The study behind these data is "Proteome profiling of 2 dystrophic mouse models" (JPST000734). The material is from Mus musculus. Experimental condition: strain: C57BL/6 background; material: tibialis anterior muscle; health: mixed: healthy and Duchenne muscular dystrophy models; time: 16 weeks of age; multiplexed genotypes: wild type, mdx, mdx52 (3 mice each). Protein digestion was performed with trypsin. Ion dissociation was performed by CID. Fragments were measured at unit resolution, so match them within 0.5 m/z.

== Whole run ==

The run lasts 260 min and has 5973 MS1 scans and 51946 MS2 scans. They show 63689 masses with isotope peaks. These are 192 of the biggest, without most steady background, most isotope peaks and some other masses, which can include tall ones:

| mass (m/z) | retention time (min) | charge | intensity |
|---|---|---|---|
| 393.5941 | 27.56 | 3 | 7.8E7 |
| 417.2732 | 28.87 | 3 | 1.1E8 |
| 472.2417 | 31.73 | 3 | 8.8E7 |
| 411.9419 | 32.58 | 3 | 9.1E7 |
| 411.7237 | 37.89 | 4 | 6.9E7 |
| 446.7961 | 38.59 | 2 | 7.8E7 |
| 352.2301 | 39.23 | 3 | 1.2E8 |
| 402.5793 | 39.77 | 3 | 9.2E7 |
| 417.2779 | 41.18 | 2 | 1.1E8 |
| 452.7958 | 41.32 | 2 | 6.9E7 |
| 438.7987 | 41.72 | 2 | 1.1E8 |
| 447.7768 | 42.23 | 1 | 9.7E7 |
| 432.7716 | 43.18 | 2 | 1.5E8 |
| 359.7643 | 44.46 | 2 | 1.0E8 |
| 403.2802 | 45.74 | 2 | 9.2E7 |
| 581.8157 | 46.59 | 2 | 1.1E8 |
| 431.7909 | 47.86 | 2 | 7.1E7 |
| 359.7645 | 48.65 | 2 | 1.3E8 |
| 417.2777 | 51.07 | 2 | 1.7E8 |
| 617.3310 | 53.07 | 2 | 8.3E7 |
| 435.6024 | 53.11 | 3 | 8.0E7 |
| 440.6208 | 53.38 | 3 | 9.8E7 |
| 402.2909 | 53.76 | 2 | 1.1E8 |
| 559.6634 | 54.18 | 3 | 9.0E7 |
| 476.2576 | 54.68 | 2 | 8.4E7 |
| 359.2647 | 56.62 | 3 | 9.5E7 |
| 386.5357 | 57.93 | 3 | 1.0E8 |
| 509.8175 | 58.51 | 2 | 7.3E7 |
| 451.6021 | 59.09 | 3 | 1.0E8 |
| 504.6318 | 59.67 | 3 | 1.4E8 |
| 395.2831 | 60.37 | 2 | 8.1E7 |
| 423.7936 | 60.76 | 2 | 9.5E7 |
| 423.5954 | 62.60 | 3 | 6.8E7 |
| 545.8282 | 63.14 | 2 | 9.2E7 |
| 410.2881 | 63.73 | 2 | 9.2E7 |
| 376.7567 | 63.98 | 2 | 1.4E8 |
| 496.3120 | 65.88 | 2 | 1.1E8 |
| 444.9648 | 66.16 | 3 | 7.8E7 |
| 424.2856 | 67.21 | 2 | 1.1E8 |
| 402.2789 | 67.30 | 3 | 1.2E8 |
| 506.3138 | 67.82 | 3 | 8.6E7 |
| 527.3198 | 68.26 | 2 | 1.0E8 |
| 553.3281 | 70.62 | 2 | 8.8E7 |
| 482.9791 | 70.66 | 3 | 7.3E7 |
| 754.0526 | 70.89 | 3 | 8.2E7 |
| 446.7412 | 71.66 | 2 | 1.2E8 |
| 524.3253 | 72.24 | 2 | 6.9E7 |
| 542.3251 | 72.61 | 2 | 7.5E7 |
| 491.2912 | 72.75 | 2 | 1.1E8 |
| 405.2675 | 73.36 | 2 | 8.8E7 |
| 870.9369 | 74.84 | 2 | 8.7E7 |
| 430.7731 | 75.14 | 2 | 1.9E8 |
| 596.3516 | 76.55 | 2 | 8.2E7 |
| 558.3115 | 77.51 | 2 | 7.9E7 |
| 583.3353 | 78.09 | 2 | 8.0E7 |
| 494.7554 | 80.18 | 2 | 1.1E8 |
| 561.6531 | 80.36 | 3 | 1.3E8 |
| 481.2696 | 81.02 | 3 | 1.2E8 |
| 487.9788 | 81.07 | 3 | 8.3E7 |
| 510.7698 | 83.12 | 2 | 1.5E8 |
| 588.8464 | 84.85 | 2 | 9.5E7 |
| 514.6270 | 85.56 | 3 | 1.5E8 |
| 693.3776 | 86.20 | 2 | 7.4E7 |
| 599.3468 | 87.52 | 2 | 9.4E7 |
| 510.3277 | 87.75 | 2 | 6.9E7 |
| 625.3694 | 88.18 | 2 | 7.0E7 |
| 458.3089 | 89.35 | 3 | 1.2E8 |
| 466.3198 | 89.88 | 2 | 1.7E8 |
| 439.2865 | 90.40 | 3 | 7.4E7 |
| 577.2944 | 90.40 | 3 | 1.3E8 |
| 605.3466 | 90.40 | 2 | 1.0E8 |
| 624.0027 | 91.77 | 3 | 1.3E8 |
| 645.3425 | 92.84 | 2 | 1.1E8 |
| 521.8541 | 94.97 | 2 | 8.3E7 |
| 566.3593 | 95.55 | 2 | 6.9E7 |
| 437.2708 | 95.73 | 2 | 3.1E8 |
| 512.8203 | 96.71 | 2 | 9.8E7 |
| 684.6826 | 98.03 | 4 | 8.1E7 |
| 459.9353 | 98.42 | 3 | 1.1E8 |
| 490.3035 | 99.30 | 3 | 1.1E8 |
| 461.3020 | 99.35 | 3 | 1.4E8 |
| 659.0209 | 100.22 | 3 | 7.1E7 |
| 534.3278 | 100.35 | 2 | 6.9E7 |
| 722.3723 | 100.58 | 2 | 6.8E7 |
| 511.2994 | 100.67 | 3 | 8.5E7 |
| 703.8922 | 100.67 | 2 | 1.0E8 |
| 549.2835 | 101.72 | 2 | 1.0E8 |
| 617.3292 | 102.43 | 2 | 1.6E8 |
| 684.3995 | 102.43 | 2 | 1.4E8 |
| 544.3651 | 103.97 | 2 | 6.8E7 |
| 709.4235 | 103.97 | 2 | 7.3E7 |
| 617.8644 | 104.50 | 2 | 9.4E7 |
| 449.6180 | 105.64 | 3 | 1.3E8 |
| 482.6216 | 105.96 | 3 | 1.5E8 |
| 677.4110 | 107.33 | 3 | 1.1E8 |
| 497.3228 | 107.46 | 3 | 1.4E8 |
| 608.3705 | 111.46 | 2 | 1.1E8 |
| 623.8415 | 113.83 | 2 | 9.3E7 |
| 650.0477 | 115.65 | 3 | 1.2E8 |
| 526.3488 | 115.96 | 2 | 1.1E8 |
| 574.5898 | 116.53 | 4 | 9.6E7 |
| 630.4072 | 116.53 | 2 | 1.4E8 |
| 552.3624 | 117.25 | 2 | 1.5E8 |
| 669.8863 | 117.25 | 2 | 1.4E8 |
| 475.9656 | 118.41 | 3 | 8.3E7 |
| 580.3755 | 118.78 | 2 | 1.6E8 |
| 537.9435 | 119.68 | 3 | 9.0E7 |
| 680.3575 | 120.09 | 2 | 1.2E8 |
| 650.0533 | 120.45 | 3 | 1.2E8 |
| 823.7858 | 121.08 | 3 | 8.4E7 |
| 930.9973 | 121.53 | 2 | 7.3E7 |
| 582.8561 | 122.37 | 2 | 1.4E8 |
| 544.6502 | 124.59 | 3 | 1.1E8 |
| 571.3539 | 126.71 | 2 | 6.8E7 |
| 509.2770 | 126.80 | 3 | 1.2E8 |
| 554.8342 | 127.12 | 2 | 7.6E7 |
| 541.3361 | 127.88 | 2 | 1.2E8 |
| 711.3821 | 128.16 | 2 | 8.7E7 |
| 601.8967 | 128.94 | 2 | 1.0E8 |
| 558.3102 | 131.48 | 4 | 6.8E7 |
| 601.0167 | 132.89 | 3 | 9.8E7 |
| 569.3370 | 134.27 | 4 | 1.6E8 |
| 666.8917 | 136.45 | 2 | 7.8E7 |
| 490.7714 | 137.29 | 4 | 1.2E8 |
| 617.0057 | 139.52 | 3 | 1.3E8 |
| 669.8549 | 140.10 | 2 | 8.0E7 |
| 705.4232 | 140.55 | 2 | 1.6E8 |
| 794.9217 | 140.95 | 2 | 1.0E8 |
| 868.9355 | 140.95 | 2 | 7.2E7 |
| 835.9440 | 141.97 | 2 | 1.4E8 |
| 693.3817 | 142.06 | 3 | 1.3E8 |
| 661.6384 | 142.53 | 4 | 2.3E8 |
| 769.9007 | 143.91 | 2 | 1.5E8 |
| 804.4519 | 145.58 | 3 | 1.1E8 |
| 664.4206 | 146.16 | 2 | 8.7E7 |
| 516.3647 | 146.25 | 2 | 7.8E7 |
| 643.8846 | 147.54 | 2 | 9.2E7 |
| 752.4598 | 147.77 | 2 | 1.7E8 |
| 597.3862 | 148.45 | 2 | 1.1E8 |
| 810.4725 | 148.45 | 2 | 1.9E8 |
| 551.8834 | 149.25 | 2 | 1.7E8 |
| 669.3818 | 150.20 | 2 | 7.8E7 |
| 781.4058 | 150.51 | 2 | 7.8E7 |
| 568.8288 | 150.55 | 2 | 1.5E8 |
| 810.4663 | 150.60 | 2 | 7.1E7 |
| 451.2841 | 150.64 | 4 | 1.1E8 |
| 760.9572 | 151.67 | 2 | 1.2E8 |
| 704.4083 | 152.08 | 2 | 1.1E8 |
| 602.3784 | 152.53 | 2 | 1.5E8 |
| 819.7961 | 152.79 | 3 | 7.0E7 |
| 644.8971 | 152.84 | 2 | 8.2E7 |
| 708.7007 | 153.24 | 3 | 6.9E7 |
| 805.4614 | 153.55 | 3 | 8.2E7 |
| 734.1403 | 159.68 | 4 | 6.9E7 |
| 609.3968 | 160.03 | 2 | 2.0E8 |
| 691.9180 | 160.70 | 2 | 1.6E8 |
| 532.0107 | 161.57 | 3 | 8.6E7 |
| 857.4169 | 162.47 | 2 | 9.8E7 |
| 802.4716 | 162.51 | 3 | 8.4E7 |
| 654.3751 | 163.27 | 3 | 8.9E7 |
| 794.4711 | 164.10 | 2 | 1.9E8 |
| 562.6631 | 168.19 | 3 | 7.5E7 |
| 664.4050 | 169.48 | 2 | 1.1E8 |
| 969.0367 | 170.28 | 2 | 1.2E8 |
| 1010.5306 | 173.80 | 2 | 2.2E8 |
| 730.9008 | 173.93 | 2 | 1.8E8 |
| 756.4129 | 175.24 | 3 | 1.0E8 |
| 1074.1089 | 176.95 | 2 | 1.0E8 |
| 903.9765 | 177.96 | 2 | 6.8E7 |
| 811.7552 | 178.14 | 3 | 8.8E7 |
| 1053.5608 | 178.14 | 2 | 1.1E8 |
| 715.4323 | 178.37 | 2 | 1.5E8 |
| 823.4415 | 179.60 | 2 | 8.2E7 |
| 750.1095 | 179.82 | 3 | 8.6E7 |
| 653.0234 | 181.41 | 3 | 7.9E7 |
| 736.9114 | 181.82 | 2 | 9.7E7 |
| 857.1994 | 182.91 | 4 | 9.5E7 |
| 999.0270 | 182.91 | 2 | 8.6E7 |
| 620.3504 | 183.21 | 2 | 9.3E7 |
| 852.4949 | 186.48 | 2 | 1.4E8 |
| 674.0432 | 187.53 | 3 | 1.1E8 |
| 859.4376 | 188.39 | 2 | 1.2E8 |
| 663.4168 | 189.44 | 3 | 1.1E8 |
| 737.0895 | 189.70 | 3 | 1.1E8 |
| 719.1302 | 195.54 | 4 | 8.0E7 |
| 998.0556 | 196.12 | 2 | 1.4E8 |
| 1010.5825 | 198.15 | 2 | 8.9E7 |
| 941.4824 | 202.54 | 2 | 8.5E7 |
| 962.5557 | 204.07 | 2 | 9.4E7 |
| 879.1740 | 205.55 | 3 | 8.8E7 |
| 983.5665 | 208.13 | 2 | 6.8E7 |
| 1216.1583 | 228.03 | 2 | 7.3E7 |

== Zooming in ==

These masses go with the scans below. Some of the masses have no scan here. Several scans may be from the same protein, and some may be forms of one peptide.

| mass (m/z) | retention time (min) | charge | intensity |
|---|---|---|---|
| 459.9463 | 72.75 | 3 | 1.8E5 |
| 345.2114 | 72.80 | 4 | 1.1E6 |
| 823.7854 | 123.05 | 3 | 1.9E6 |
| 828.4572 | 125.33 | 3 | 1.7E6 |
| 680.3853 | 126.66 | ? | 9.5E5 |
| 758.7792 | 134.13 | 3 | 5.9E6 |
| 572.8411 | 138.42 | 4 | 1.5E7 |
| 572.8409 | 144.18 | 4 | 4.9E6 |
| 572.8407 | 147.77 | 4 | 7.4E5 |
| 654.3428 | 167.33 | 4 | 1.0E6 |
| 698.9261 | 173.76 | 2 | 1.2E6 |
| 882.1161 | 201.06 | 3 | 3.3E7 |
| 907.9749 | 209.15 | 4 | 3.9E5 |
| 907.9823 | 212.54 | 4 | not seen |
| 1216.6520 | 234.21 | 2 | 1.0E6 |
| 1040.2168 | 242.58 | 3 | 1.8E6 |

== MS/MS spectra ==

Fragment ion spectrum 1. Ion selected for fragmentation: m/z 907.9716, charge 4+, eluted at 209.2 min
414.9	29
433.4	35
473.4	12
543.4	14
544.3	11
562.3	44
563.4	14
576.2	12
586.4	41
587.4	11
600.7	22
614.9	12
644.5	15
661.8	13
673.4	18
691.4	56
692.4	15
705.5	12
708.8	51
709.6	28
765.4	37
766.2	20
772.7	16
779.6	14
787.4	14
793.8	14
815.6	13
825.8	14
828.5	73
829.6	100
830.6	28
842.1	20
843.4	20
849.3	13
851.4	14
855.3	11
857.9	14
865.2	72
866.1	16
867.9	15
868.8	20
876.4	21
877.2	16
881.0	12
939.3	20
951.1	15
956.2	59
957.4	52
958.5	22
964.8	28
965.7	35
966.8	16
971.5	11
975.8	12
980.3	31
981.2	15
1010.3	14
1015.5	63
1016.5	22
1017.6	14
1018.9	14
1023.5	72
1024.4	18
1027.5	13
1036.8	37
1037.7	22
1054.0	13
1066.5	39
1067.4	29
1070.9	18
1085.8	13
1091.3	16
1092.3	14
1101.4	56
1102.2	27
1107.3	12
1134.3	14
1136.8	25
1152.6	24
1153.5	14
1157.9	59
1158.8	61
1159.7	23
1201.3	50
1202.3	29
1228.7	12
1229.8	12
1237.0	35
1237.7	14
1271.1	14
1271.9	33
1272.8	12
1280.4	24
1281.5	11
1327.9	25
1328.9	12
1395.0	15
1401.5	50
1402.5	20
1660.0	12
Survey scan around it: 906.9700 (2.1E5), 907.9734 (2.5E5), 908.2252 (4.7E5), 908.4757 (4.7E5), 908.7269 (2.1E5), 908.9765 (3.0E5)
Best hit: [+229.1629]-QIDQEK[+229.1629]SELQASLE[+14.0157]EAEASLEHEEGK[+229.1629]
Conf.: likely, 75%
Alternative assignments: [+229.1629]-QIDQEK[+229.1629]SELQASLEE[+14.0157]AEASLEHEEGK[+229.1629] (unlikely, 10%)
Too few site-determining ions to place the modification firmly.
Protein: Myosin-4 (Myh4, Q5SX39)
Matched peaks (first sequence): 414.9 [y5++], 433.4 [y2], 562.3 [y3], 563.4 [y3 isotope], 586.4 [b3], 587.4 [b3 isotope], 614.9 [y9++], 644.5 [b7++], 673.4 [y4-H2O], 691.4 [y4], 692.4 [y4 isotope], 708.8 [b8++], 765.4 [b9++], 779.6 [y12++], 828.5 [y5], 829.6 [b10++], 843.4 [b5], 851.4 [y13++], 865.2 [b11++], 951.1 [y15++], 956.2 [b13-H2O++], 980.3 [b22+++], 1015.5 [y23+++], 1023.5 [b23+++], 1036.8 [b14++], 1066.5 [b24+++], 1101.4 [b15++], 1107.3 [y18++], 1136.8 [b16++], 1201.3 [b17++], 1228.7 [y9], 1229.8 [y9 isotope], 1237.0 [b18++], 1280.4 [b19++], 1401.5 [b21++]

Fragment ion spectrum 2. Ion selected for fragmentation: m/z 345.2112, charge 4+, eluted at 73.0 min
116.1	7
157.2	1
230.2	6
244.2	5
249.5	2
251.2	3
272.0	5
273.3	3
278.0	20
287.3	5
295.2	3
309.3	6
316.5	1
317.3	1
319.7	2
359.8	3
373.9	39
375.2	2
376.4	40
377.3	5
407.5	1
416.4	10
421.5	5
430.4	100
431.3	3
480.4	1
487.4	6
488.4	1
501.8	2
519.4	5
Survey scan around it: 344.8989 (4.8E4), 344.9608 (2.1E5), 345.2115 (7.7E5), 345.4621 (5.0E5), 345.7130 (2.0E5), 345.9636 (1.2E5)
Best hit: [+229.1629]-HIHELE[+14.0157]K[+229.1629]
Conf.: probable, 90%
Protein: Myosin-4 (Myh4, Q5SX39) (or a close relative)
Matched peaks: 309.3 [b3++], 373.9 [b4++], 376.4 [y1], 377.3 [y1 isotope], 430.4 [b5++], 519.4 [y2]

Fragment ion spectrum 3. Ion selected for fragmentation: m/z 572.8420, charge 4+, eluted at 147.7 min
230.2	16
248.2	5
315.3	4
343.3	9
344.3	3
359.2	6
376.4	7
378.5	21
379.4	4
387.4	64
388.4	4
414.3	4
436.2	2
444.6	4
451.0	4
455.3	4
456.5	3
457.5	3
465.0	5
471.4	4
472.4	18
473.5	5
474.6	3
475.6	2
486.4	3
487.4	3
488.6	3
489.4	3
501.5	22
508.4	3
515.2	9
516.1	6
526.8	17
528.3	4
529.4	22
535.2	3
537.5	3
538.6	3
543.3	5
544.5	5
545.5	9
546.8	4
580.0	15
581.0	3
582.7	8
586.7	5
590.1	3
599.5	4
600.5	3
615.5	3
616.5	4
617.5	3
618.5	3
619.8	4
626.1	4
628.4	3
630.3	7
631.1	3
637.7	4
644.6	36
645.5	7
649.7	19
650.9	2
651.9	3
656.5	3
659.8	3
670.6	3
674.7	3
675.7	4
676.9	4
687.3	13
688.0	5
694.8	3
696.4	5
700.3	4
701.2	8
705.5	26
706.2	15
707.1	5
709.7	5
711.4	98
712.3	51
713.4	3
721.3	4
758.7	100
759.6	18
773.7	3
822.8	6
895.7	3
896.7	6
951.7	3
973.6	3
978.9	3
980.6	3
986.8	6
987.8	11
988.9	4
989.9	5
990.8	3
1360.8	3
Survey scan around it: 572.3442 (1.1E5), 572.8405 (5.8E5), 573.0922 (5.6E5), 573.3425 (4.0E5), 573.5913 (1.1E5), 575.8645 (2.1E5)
Best hit: unidentified

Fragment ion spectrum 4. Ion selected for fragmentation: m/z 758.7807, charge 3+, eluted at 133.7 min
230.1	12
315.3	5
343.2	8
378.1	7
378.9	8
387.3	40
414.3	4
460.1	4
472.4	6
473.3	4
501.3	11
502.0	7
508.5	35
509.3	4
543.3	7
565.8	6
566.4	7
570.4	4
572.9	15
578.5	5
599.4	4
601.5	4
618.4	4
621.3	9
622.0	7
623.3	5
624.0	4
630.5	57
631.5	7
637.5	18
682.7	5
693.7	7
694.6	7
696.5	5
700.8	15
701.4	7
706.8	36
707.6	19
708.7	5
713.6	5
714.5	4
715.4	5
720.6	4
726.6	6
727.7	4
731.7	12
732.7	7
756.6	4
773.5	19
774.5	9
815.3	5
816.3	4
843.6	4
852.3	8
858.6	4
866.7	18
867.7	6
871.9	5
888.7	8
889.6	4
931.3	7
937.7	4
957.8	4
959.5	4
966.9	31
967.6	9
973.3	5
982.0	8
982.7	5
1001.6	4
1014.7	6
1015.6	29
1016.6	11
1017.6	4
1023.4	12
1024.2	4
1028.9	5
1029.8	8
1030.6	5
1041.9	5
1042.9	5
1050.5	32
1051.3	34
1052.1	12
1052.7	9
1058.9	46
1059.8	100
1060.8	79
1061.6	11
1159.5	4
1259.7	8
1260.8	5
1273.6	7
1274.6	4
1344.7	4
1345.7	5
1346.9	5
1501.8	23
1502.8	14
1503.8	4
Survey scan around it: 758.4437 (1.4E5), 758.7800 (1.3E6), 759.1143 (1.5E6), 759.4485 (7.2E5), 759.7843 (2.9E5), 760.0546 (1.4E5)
Best hit: [+229.1629]-IAEK[+229.1629]DEEIDQLK[+229.1629]R
Conf.: confident, 99%
Protein: Myosin-4 (Myh4, Q5SX39) (or a close relative)
Matched peaks: 343.2 [b1], 387.3 [y4++], 414.3 [b2], 501.3 [y6++], 508.5 [b5++], 543.3 [b3], 565.8 [y7++], 572.9 [b6++], 621.3 [y11+++ or y8-H2O++], 630.5 [y8++], 637.5 [b7++], 700.8 [b12+++], 773.5 [y4], 774.5 [y4 isotope], 866.7 [y10++], 966.9 [y12++], 1001.6 [y6], 1015.6 [b5], 1016.6 [b5 isotope], 1050.5 [b12++], 1259.7 [y8], 1260.8 [y8 isotope], 1273.6 [b7], 1274.6 [b7 isotope], 1501.8 [b9], 1502.8 [b9 isotope]

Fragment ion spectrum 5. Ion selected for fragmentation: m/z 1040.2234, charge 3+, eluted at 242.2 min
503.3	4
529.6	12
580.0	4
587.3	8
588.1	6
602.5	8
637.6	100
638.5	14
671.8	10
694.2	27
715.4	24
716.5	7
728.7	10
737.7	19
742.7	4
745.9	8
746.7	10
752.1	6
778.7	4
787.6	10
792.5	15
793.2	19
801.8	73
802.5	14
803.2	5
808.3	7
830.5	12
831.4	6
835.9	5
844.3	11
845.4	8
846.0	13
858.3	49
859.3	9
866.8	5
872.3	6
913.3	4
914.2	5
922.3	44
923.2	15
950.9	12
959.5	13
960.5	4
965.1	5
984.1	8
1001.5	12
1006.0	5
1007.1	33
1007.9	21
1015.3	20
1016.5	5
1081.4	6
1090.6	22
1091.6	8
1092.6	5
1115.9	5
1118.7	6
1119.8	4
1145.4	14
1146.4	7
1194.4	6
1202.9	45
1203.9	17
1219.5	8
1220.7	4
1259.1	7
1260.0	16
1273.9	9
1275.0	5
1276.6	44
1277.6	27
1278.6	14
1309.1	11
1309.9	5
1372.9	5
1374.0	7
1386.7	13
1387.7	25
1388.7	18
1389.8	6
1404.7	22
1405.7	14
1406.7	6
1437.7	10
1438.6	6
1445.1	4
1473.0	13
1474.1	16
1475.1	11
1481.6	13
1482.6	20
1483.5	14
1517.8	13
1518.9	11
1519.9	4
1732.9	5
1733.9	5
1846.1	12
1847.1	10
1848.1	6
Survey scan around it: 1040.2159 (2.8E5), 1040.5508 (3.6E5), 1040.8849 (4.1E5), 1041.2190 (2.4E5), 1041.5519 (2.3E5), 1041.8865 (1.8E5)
Best hit: [+229.1629]-K[+229.1629]K[+100.0160]LETDISQIQGEMEDIVQEAR
Conf.: probable, 90%
Protein: Myosin-4 (Myh4, Q5SX39) (or a close relative)
Matched peaks: 503.3 [y4], 529.6 [b4++], 580.0 [b5++], 602.5 [y5], 637.6 [b6++], 694.2 [b7++ or y12-H2O++], 715.4 [y6], 716.5 [y6 isotope], 737.7 [b8++], 787.6 [a2], 801.8 [b9++], 830.5 [y7], 831.4 [y7 isotope], 858.3 [b10++], 922.3 [b11++], 950.9 [b12++], 959.5 [y8], 960.5 [y8 isotope], 1015.3 [b13++], 1090.6 [y9], 1091.6 [y9 isotope], 1145.4 [b15++], 1202.9 [b16++], 1219.5 [y10], 1259.1 [b17++], 1273.9 [b6], 1275.0 [b6 isotope], 1276.6 [y11], 1277.6 [y11 isotope], 1309.1 [b18++], 1372.9 [b19++], 1386.7 [y12-H2O or b7], 1387.7 [y12-NH3], 1388.7 [y12-NH3 isotope], 1404.7 [y12], 1405.7 [y12 isotope], 1437.7 [b20++], 1473.0 [b21++], 1517.8 [y13], 1518.9 [y13 isotope], 1732.9 [y15], 1733.9 [y15 isotope], 1846.1 [y16], 1847.1 [y16 isotope]

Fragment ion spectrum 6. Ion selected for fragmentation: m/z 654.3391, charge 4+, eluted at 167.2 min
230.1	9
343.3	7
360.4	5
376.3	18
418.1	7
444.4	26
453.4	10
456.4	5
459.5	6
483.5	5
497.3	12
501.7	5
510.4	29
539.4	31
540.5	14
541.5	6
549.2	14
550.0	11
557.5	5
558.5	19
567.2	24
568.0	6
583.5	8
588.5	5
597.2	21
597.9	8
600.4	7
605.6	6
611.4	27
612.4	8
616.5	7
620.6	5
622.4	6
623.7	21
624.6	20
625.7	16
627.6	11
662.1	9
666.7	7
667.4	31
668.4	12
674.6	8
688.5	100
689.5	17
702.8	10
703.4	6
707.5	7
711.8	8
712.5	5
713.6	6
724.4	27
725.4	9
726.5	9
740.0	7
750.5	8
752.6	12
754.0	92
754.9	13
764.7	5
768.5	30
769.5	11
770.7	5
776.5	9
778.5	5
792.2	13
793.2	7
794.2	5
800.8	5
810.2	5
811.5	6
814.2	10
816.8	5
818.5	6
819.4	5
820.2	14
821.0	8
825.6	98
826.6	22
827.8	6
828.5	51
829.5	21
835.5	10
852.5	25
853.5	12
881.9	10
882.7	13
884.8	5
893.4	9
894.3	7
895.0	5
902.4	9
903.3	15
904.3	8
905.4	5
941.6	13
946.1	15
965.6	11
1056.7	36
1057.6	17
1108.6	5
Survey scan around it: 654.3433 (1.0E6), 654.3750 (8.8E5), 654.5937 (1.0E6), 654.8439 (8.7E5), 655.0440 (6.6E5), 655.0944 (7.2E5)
Best hit: [+229.1629]-K[+229.1629]MEGDLNEME[+14.0157]IQLNHANR
Conf.: probable, 90%
Protein: Myosin-4 (Myh4, Q5SX39) (or a close relative)
Matched peaks: 360.4 [y3], 497.3 [y4], 510.4 [b5++], 611.4 [y5], 612.4 [y5 isotope], 620.6 [y10++], 688.5 [b8++], 724.4 [y6], 725.4 [y6 isotope], 754.0 [b9++], 825.6 [b10++], 835.5 [y7-NH3], 852.5 [y7], 853.5 [y7 isotope], 881.9 [b11++], 946.1 [b12++], 965.6 [y8], 1108.6 [y9]

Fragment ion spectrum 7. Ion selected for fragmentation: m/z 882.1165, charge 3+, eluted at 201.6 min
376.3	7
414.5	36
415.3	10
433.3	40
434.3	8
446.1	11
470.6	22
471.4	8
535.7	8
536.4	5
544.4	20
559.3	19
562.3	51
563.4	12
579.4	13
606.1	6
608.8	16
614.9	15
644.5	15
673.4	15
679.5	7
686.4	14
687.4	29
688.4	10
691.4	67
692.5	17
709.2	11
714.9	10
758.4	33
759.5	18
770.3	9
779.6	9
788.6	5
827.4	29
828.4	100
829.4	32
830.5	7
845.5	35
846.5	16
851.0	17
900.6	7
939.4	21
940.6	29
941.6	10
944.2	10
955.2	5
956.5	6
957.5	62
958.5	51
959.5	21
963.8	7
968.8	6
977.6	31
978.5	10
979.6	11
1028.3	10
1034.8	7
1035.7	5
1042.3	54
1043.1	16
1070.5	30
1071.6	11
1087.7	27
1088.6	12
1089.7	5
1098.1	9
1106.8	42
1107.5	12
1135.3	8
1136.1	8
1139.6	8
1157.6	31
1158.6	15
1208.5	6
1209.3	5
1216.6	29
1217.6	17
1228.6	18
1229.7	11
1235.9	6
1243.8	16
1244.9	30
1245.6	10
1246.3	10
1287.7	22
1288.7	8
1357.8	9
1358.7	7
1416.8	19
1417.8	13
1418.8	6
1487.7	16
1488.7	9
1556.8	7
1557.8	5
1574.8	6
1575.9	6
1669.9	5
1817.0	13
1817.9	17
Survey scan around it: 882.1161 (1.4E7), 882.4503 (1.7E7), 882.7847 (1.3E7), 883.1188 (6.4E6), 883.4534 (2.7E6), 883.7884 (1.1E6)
Best hit: [+229.1629]-SELQASLEEAEASLEHEEGK[+229.1629]
Conf.: confident, 99%
Protein: Myosin-4 (Myh4, Q5SX39)
Matched peaks: 376.3 [y1], 433.3 [y2], 434.3 [y2 isotope], 446.1 [b2], 544.4 [y3-H2O or b8++], 559.3 [b3], 562.3 [y3], 563.4 [y3 isotope], 579.4 [y8++], 614.9 [y9++], 644.5 [b10++], 673.4 [y4-H2O], 679.5 [y10++], 687.4 [b4], 688.4 [b4 isotope], 691.4 [y4], 692.5 [y4 isotope], 709.2 [b11++], 714.9 [y11++], 758.4 [b5], 759.5 [b5 isotope], 779.6 [y12++], 827.4 [b6-H2O], 828.4 [y5], 829.4 [y5 isotope], 845.5 [b6], 846.5 [b6 isotope], 939.4 [y6-H2O], 940.6 [b7-H2O or y6-NH3], 944.2 [y15++], 957.5 [y6], 977.6 [b16++], 979.6 [y16++], 1042.3 [b17++], 1070.5 [y7], 1071.6 [y7 isotope], 1087.7 [b8], 1088.6 [b8 isotope], 1106.8 [b18++], 1135.3 [b19++], 1139.6 [y8-H2O], 1157.6 [y8], 1158.6 [y8 isotope], 1216.6 [b9], 1217.6 [b9 isotope], 1228.6 [y9], 1229.7 [y9 isotope], 1287.7 [b10], 1288.7 [b10 isotope], 1357.8 [y10], 1358.7 [y10 isotope], 1416.8 [b11], 1417.8 [b11 isotope], 1487.7 [b12], 1488.7 [b12 isotope], 1556.8 [b13-H2O], 1574.8 [b13], 1575.9 [b13 isotope], 1669.9 [b14-H2O], 1817.0 [b15], 1817.9 [b15 isotope]

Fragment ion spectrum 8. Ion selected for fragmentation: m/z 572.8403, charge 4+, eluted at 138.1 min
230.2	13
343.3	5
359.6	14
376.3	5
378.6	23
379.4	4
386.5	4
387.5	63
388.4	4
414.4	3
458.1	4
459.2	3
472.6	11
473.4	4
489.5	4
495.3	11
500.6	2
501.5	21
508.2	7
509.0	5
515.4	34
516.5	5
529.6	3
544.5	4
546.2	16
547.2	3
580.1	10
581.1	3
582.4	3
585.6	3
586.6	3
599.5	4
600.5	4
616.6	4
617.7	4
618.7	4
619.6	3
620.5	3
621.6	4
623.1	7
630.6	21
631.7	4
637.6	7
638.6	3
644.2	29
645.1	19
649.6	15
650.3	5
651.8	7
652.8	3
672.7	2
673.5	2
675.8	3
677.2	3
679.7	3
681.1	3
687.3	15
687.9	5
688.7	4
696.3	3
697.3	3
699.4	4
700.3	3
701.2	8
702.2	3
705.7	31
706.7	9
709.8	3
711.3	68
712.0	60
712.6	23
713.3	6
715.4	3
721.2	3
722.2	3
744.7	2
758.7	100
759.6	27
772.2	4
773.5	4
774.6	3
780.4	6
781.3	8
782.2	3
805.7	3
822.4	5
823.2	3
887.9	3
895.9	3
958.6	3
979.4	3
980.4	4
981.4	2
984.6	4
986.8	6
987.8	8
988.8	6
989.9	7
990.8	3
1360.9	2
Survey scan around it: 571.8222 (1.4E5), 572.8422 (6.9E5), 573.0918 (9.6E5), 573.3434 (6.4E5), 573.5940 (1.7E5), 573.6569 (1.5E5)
Relative to scan 4, the neutral mass is about 14.01 Da heavier. The peaks in common include scan 4's b1, b2, y4, y4++, y6++ and y8++. Moved by the same mass, divided by the ion's charge: that scan's b5++ to 515.4, b6++ to 580.1, b7++ to 644.2, b12+++ to 705.7.
Best hit: [+229.1629]-IAE[+14.0157]K[+229.1629]DEEIDQLK[+229.1629]R
Conf.: likely, 80%
Alternative assignments: [+229.1629]-IAEK[+229.1629]DE[+14.0157]EIDQLK[+229.1629]R (unlikely, 5%)
Too few site-determining ions to place the modification firmly.
Protein: Myosin-4 (Myh4, Q5SX39) (or a close relative)
Matched peaks (first sequence): 343.3 [b1], 387.5 [y4++], 414.4 [b2], 501.5 [y6++], 515.4 [b5++], 580.1 [b6++], 630.6 [y8++], 644.2 [b7++], 649.6 [y12+++], 687.9 [y9++], 705.7 [b12+++], 758.7 [b9++], 773.5 [y4]

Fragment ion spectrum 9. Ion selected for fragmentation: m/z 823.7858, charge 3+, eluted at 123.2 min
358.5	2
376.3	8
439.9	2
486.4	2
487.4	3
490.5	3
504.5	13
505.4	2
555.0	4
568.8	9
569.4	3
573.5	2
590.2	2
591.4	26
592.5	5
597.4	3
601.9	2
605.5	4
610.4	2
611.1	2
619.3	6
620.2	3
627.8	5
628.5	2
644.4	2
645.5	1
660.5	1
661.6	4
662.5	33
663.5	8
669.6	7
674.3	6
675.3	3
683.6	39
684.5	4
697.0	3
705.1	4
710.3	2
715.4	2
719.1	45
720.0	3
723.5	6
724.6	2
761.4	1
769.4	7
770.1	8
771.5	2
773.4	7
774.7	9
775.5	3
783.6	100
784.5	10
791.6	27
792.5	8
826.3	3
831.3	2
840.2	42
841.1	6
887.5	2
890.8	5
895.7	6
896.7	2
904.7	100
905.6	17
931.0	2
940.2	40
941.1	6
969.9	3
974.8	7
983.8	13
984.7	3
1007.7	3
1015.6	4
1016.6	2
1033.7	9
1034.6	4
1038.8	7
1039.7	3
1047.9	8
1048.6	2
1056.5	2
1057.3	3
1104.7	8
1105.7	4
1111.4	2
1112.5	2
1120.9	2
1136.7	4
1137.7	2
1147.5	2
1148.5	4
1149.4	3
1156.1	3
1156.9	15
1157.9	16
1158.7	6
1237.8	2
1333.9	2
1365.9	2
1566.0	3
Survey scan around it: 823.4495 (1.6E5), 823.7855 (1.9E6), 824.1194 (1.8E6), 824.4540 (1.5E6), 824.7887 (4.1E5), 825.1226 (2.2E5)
Best hit: [+229.1629]-QK[+229.1629]YEETQAELEASQK[+229.1629]
Conf.: confident, 99%
Protein: Myosin-4 (Myh4, Q5SX39)
Matched peaks: 376.3 [y1], 487.4 [y2-NH3], 504.5 [y2], 505.4 [y2 isotope], 568.8 [b5++], 591.4 [y3], 592.5 [y3 isotope], 662.5 [y4], 663.5 [y4 isotope], 683.6 [b7++], 719.1 [b8++], 774.7 [b9-H2O++], 783.6 [b9++], 791.6 [y5], 792.5 [y5 isotope], 840.2 [b10++], 904.7 [y6 or b11++], 940.2 [b12++], 983.8 [b13++], 1007.7 [b4], 1015.6 [y7-H2O], 1016.6 [y7-H2O isotope], 1033.7 [y7], 1034.6 [y7 isotope], 1047.9 [b14++ or y14-H2O++], 1104.7 [y8], 1105.7 [y8 isotope], 1136.7 [b5], 1137.7 [b5 isotope], 1237.8 [b6], 1333.9 [y10], 1365.9 [b7], 1566.0 [b9]

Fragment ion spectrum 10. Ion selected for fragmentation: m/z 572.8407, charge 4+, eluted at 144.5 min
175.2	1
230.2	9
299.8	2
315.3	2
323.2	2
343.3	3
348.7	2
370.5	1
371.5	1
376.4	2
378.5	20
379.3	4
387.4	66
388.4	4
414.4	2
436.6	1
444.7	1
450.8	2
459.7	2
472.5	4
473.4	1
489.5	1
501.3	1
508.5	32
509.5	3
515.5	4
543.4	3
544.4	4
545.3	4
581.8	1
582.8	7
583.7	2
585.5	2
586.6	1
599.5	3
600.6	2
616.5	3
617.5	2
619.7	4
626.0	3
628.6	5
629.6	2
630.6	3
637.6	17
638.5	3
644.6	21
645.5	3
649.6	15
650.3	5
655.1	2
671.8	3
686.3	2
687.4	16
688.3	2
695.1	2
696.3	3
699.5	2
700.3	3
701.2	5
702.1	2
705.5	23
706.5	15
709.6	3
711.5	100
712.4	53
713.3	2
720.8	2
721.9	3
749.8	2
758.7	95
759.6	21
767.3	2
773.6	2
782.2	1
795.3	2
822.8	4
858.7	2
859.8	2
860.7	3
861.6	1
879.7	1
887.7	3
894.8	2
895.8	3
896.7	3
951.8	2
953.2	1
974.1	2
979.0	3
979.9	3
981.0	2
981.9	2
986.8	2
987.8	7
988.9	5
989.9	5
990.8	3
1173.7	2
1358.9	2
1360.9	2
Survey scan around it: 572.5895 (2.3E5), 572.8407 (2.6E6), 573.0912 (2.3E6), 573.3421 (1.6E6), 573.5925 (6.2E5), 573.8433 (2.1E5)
Best hit: [+229.1629]-IAEK[+229.1629]DE[+14.0157]EIDQLK[+229.1629]R
Conf.: possible, 40%
Alternative assignments: [+229.1629]-IAEK[+229.1629]DEE[+14.0157]IDQLK[+229.1629]R (possible, 40%)
Too few site-determining ions to place the modification firmly.
Protein: Myosin-4 (Myh4, Q5SX39) (or a close relative)
Matched peaks (first sequence): 315.3 [a1], 323.2 [y3++], 343.3 [b1], 378.5 [y4-H2O++], 387.4 [y4++], 450.8 [b4++], 508.5 [b5++], 543.4 [b3], 637.6 [y8++], 644.6 [b7++], 649.6 [y12+++], 695.1 [y9++], 705.5 [b12+++], 758.7 [b9++]

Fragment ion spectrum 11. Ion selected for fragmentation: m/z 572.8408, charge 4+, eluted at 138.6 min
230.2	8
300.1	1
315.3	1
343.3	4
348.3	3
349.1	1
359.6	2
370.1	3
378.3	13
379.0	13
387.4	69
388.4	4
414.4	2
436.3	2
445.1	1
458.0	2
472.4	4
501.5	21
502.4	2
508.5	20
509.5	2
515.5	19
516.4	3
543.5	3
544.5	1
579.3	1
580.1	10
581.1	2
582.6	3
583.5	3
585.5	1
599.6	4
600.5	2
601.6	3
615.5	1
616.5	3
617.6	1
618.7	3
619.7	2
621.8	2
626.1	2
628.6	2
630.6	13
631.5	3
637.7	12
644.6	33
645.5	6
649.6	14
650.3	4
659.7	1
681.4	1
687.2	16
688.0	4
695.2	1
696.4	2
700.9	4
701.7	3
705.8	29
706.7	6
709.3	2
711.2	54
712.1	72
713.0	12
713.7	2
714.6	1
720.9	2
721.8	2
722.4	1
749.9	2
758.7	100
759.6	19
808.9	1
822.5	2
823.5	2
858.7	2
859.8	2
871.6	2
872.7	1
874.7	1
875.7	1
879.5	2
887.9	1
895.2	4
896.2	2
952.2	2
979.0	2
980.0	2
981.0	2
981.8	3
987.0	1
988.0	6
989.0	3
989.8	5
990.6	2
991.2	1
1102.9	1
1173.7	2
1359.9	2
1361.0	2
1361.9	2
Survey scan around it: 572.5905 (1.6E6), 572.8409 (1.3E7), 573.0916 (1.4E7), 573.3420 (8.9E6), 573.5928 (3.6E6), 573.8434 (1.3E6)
Best hit: not identified

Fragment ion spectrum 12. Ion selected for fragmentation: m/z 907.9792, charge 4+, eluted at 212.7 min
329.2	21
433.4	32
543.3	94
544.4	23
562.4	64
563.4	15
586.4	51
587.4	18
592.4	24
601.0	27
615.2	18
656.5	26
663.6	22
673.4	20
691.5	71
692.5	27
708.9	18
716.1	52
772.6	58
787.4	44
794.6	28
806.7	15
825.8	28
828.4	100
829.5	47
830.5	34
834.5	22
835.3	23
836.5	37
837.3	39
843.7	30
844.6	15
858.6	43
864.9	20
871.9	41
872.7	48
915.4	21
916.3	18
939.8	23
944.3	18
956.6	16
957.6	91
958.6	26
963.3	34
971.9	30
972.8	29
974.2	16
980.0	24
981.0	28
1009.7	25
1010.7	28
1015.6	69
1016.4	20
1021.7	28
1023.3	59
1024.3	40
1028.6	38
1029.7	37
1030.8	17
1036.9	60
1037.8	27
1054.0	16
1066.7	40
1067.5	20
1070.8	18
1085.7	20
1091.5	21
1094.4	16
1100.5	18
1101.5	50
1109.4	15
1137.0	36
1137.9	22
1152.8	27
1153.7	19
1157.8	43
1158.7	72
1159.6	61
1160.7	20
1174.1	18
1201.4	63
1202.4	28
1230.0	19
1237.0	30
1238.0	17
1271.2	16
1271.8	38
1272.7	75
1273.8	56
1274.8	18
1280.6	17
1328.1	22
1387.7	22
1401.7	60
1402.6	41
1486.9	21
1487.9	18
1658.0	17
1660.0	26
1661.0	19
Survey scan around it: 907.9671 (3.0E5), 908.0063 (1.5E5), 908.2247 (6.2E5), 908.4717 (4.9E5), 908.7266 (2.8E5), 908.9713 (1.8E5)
Relative to scan 7, the neutral mass is about 984.56 Da heavier. Recurring here: scan 7's y2, y3, y4, y5, y6, y7, y8 and y15++. Moved by the same mass, divided by the ion's charge: that scan's b10++ to 1137.0 (b16++ here), b11++ to 1201.4 (b17++ here).
Best hit: [+229.1629]-QIDQEK[+229.1629]SE[+14.0157]LQASLEEAEASLEHEEGK[+229.1629]
Conf.: possible, 55%
Alternative assignments: [+229.1629]-QIDQE[+14.0157]K[+229.1629]SELQASLEEAEASLEHEEGK[+229.1629] (unlikely, 25%)
Too few site-determining ions to place the modification firmly.
Protein: Myosin-4 (Myh4, Q5SX39), if the peptide is right
Matched peaks (first sequence): 433.4 [y2], 562.4 [y3], 563.4 [y3 isotope], 586.4 [b3], 587.4 [b3 isotope], 601.0 [b6++ or y14+++], 691.5 [y4], 692.5 [y4 isotope], 716.1 [b8++], 772.6 [b9++], 828.4 [y5], 829.5 [y5 isotope], 836.5 [b10++], 944.3 [y15++], 957.6 [y6], 958.6 [y6 isotope], 1015.6 [y23+++], 1023.3 [b23+++], 1036.9 [b14++], 1070.8 [y7], 1101.5 [b15++], 1137.0 [b16++], 1157.8 [y8], 1201.4 [b17++], 1237.0 [b18++], 1280.6 [b19++], 1401.7 [b21++]

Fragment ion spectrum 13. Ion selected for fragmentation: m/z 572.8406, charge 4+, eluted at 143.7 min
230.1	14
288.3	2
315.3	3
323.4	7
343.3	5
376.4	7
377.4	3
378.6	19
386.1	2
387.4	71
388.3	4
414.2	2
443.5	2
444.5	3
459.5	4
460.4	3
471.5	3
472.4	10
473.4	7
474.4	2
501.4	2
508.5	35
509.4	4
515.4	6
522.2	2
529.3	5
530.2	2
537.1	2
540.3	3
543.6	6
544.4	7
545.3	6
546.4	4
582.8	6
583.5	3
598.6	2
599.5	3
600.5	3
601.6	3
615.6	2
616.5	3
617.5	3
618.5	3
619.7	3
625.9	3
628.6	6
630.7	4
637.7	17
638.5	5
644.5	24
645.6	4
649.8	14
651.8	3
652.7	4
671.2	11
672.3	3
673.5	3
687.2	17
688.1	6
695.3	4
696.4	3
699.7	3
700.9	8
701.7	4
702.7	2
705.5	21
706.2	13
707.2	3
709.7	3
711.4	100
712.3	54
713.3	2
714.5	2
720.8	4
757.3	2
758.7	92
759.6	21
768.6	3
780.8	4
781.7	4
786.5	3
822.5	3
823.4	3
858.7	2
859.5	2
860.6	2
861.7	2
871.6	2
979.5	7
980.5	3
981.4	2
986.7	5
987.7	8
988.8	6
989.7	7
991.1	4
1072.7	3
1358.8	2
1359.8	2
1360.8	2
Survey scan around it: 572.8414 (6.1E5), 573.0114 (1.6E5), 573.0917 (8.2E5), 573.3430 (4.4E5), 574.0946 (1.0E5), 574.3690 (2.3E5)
Best hit: [+229.1629]-IAEK[+229.1629]DEE[+14.0157]IDQLK[+229.1629]R
Conf.: possible, 40%
Alternative assignments: [+229.1629]-IAEK[+229.1629]DE[+14.0157]EIDQLK[+229.1629]R (possible, 40%); [+229.1629]-IAE[+14.0157]K[+229.1629]DEEIDQLK[+229.1629]R (unlikely, 5%)
Too few site-determining ions to place the modification firmly.
Protein: Myosin-4 (Myh4, Q5SX39) (or a close relative)
Matched peaks (first sequence): 315.3 [a1], 343.3 [b1], 387.4 [y4++], 414.2 [b2], 508.5 [b5++], 637.7 [y8++], 644.5 [b7++], 649.8 [y12+++], 700.9 [b8++], 705.5 [b12+++], 758.7 [b9++]

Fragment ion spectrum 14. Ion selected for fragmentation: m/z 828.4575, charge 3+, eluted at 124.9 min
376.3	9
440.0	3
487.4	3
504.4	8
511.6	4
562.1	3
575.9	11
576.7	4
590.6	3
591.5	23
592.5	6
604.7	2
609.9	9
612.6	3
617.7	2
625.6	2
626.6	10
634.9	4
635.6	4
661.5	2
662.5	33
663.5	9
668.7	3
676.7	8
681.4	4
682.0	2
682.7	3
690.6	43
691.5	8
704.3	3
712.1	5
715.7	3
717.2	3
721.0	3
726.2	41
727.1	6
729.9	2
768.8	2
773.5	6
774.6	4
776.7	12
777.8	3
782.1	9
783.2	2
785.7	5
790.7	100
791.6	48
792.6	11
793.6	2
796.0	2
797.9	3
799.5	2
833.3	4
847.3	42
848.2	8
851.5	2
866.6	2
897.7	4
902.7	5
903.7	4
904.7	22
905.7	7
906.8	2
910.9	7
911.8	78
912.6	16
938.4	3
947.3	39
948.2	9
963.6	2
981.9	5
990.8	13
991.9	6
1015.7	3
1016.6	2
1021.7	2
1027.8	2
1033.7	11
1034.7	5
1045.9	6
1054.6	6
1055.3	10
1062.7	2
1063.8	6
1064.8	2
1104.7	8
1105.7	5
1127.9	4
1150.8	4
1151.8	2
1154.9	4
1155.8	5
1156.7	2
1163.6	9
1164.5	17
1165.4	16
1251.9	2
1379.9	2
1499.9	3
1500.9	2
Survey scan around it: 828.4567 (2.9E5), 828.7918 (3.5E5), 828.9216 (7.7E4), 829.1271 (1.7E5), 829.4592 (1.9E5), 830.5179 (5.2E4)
Relative to scan 9, this peptide measures about 14.02 Da heavier. The peaks in common include that scan's y1, y2, y3, y4, y5, y7 and y8. Moved by the same mass, divided by the ion's charge: scan 9's b4 to 1021.7, b5 to 1150.8, b5++ to 575.9, b6 to 1251.9, b7 to 1379.9.
Best hit: [+229.1629]-QK[+229.1629]YE[+14.0157]ETQAELEASQK[+229.1629]
Conf.: likely, 75%
Alternative assignments: [+229.1629]-QK[+229.1629]YEE[+14.0157]TQAELEASQK[+229.1629] (unlikely, 10%)
Too few site-determining ions to place the modification firmly.
Protein: Myosin-4 (Myh4, Q5SX39)
Matched peaks (first sequence): 376.3 [y1], 487.4 [y2-NH3], 504.4 [y2], 575.9 [b5++], 591.5 [y3], 592.5 [y3 isotope], 626.6 [b6++], 662.5 [y4], 663.5 [y4 isotope], 690.6 [b7++], 715.7 [b2], 726.2 [b8++], 773.5 [y5-H2O], 790.7 [b9++], 791.6 [y5], 792.6 [y5 isotope], 847.3 [b10++], 904.7 [y6], 905.7 [y6 isotope], 911.8 [b11++], 947.3 [b12++], 990.8 [b13++], 1021.7 [b4], 1033.7 [y7], 1034.7 [y7 isotope], 1063.8 [y14++], 1104.7 [y8], 1105.7 [y8 isotope], 1150.8 [b5], 1151.8 [b5 isotope], 1251.9 [b6], 1379.9 [b7]

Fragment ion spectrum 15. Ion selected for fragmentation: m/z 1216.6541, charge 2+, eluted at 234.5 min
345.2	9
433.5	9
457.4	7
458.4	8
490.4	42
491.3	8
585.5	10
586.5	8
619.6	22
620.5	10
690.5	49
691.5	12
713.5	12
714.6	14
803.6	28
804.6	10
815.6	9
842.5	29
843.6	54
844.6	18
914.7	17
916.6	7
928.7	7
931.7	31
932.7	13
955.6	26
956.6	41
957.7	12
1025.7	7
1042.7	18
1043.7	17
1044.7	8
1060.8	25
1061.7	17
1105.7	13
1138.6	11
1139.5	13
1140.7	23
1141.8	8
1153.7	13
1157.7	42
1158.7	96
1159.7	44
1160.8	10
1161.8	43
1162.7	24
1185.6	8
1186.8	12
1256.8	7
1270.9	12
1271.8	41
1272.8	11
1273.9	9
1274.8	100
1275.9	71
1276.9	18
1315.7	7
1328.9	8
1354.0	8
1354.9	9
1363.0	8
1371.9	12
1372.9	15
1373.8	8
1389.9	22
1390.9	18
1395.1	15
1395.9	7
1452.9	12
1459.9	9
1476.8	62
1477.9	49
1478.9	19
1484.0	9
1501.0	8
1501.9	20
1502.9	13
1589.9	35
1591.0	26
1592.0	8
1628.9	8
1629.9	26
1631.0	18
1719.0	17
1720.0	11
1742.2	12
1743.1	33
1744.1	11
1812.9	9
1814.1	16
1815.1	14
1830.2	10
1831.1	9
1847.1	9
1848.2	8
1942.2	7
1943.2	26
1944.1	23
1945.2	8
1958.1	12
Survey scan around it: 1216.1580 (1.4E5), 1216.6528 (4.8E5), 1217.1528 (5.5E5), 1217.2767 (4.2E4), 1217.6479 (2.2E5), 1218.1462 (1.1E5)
Best hit: [+229.1629]-N[+0.9840]LQQEISDLTEQIAEGGK[+229.1629]
Conf.: likely, 70%
Alternative assignments: [+229.1629]-NLQQEISDLTEQIAEGGK[+229.1629] at M+1 (unlikely, 25%)
Protein: Myosin-4 (Myh4, Q5SX39) (or a close relative)
Matched peaks (first sequence): 345.2 [b1], 433.5 [y2], 458.4 [b2], 490.4 [y3], 491.3 [y3 isotope], 619.6 [y4], 620.5 [y4 isotope], 690.5 [y5], 691.5 [y5 isotope], 714.6 [b4], 803.6 [y6], 804.6 [y6 isotope], 815.6 [a5], 843.6 [b5], 844.6 [b5 isotope], 928.7 [a6], 931.7 [y7], 932.7 [y7 isotope], 956.6 [b6], 957.7 [b6 isotope], 1025.7 [b7-H2O], 1042.7 [y8-H2O], 1060.8 [y8], 1061.7 [y8 isotope], 1140.7 [b8-H2O], 1158.7 [b8], 1159.7 [b8 isotope], 1161.8 [y9], 1162.7 [y9 isotope], 1256.8 [y10-H2O], 1271.8 [b9], 1272.8 [b9 isotope], 1274.8 [y10], 1275.9 [y10 isotope], 1354.9 [b10-H2O], 1371.9 [y11-H2O], 1372.9 [b10], 1373.8 [b10 isotope], 1389.9 [y11], 1390.9 [y11 isotope], 1476.8 [y12], 1477.9 [y12 isotope], 1501.9 [b11], 1502.9 [b11 isotope], 1589.9 [y13], 1591.0 [y13 isotope], 1629.9 [b12], 1631.0 [b12 isotope], 1719.0 [y14], 1720.0 [y14 isotope], 1743.1 [b13], 1744.1 [b13 isotope], 1814.1 [b14], 1815.1 [b14 isotope], 1847.1 [y15], 1848.2 [y15 isotope], 1943.2 [b15], 1944.1 [b15 isotope], 1958.1 [y16-NH3]

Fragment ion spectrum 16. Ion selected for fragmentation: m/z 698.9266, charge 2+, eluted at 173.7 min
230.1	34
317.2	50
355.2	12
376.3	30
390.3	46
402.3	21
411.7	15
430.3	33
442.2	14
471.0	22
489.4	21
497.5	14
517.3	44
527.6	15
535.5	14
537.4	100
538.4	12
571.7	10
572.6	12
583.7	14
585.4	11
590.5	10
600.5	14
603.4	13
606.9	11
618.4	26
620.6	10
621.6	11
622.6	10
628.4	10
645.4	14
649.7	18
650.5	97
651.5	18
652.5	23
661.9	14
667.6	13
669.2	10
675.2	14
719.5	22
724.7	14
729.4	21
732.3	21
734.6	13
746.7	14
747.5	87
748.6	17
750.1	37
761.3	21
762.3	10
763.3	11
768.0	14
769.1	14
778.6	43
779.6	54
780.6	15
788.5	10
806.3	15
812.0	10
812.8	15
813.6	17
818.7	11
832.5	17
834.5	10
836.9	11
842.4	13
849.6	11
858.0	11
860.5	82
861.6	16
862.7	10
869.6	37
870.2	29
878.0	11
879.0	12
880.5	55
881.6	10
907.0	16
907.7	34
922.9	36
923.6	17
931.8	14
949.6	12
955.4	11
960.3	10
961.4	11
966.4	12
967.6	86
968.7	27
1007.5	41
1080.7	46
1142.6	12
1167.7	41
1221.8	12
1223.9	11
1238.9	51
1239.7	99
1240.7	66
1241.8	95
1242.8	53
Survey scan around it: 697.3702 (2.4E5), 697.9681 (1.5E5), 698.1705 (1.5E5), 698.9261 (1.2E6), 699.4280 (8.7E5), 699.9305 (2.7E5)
Best hit: not identified

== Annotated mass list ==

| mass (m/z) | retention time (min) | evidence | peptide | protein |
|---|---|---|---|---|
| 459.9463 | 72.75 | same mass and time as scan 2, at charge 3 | [+229.1629]-HIHELE[+14.0157]K[+229.1629] | Myh4 (or a close relative) |
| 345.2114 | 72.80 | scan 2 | [+229.1629]-HIHELE[+14.0157]K[+229.1629] | Myh4 (or a close relative) |
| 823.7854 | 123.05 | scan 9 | [+229.1629]-QK[+229.1629]YEETQAELEASQK[+229.1629] | Myh4 |
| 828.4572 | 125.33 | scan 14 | [+229.1629]-QK[+229.1629]YE[+14.0157]ETQAELEASQK[+229.1629] (site uncertain) | Myh4 |
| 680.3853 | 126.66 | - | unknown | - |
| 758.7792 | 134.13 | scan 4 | [+229.1629]-IAEK[+229.1629]DEEIDQLK[+229.1629]R | Myh4 (or a close relative) |
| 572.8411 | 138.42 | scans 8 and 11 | [+229.1629]-IAE[+14.0157]K[+229.1629]DEEIDQLK[+229.1629]R (site uncertain) | Myh4 (or a close relative) |
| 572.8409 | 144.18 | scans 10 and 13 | [+229.1629]-IAEK[+229.1629]DE[+14.0157]EIDQLK[+229.1629]R (site uncertain) | Myh4 (or a close relative) |
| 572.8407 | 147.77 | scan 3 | unknown | - |
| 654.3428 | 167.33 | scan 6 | [+229.1629]-K[+229.1629]MEGDLNEME[+14.0157]IQLNHANR | Myh4 (or a close relative) |
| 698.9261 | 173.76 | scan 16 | unknown | - |
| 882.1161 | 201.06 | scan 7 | [+229.1629]-SELQASLEEAEASLEHEEGK[+229.1629] | Myh4 |
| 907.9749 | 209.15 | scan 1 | [+229.1629]-QIDQEK[+229.1629]SELQASLE[+14.0157]EAEASLEHEEGK[+229.1629] (site uncertain) | Myh4 |
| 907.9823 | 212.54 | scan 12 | [+229.1629]-QIDQEK[+229.1629]SE[+14.0157]LQASLEEAEASLEHEEGK[+229.1629] (uncertain) | Myh4, if the peptide is right |
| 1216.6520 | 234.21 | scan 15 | [+229.1629]-N[+0.9840]LQQEISDLTEQIAEGGK[+229.1629] (modification uncertain) | Myh4 (or a close relative) |
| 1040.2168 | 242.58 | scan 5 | [+229.1629]-K[+229.1629]K[+100.0160]LETDISQIQGEMEDIVQEAR | Myh4 (or a close relative) |

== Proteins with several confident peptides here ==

- Scans 1, 2, 4, 5, 6, 7, 8, 9, 10, 13, 14 and 15: 8 peptides of Myosin-4 (Myh4, Q5SX39). These scans cover residues 1462-1476, 1508-1532, 1536-1561, 1580-1592, 1621-1638 and 1732-1753 of its 1939 residues. 5 of the peptides could also come from a close relative. Scan 12 may belong here too.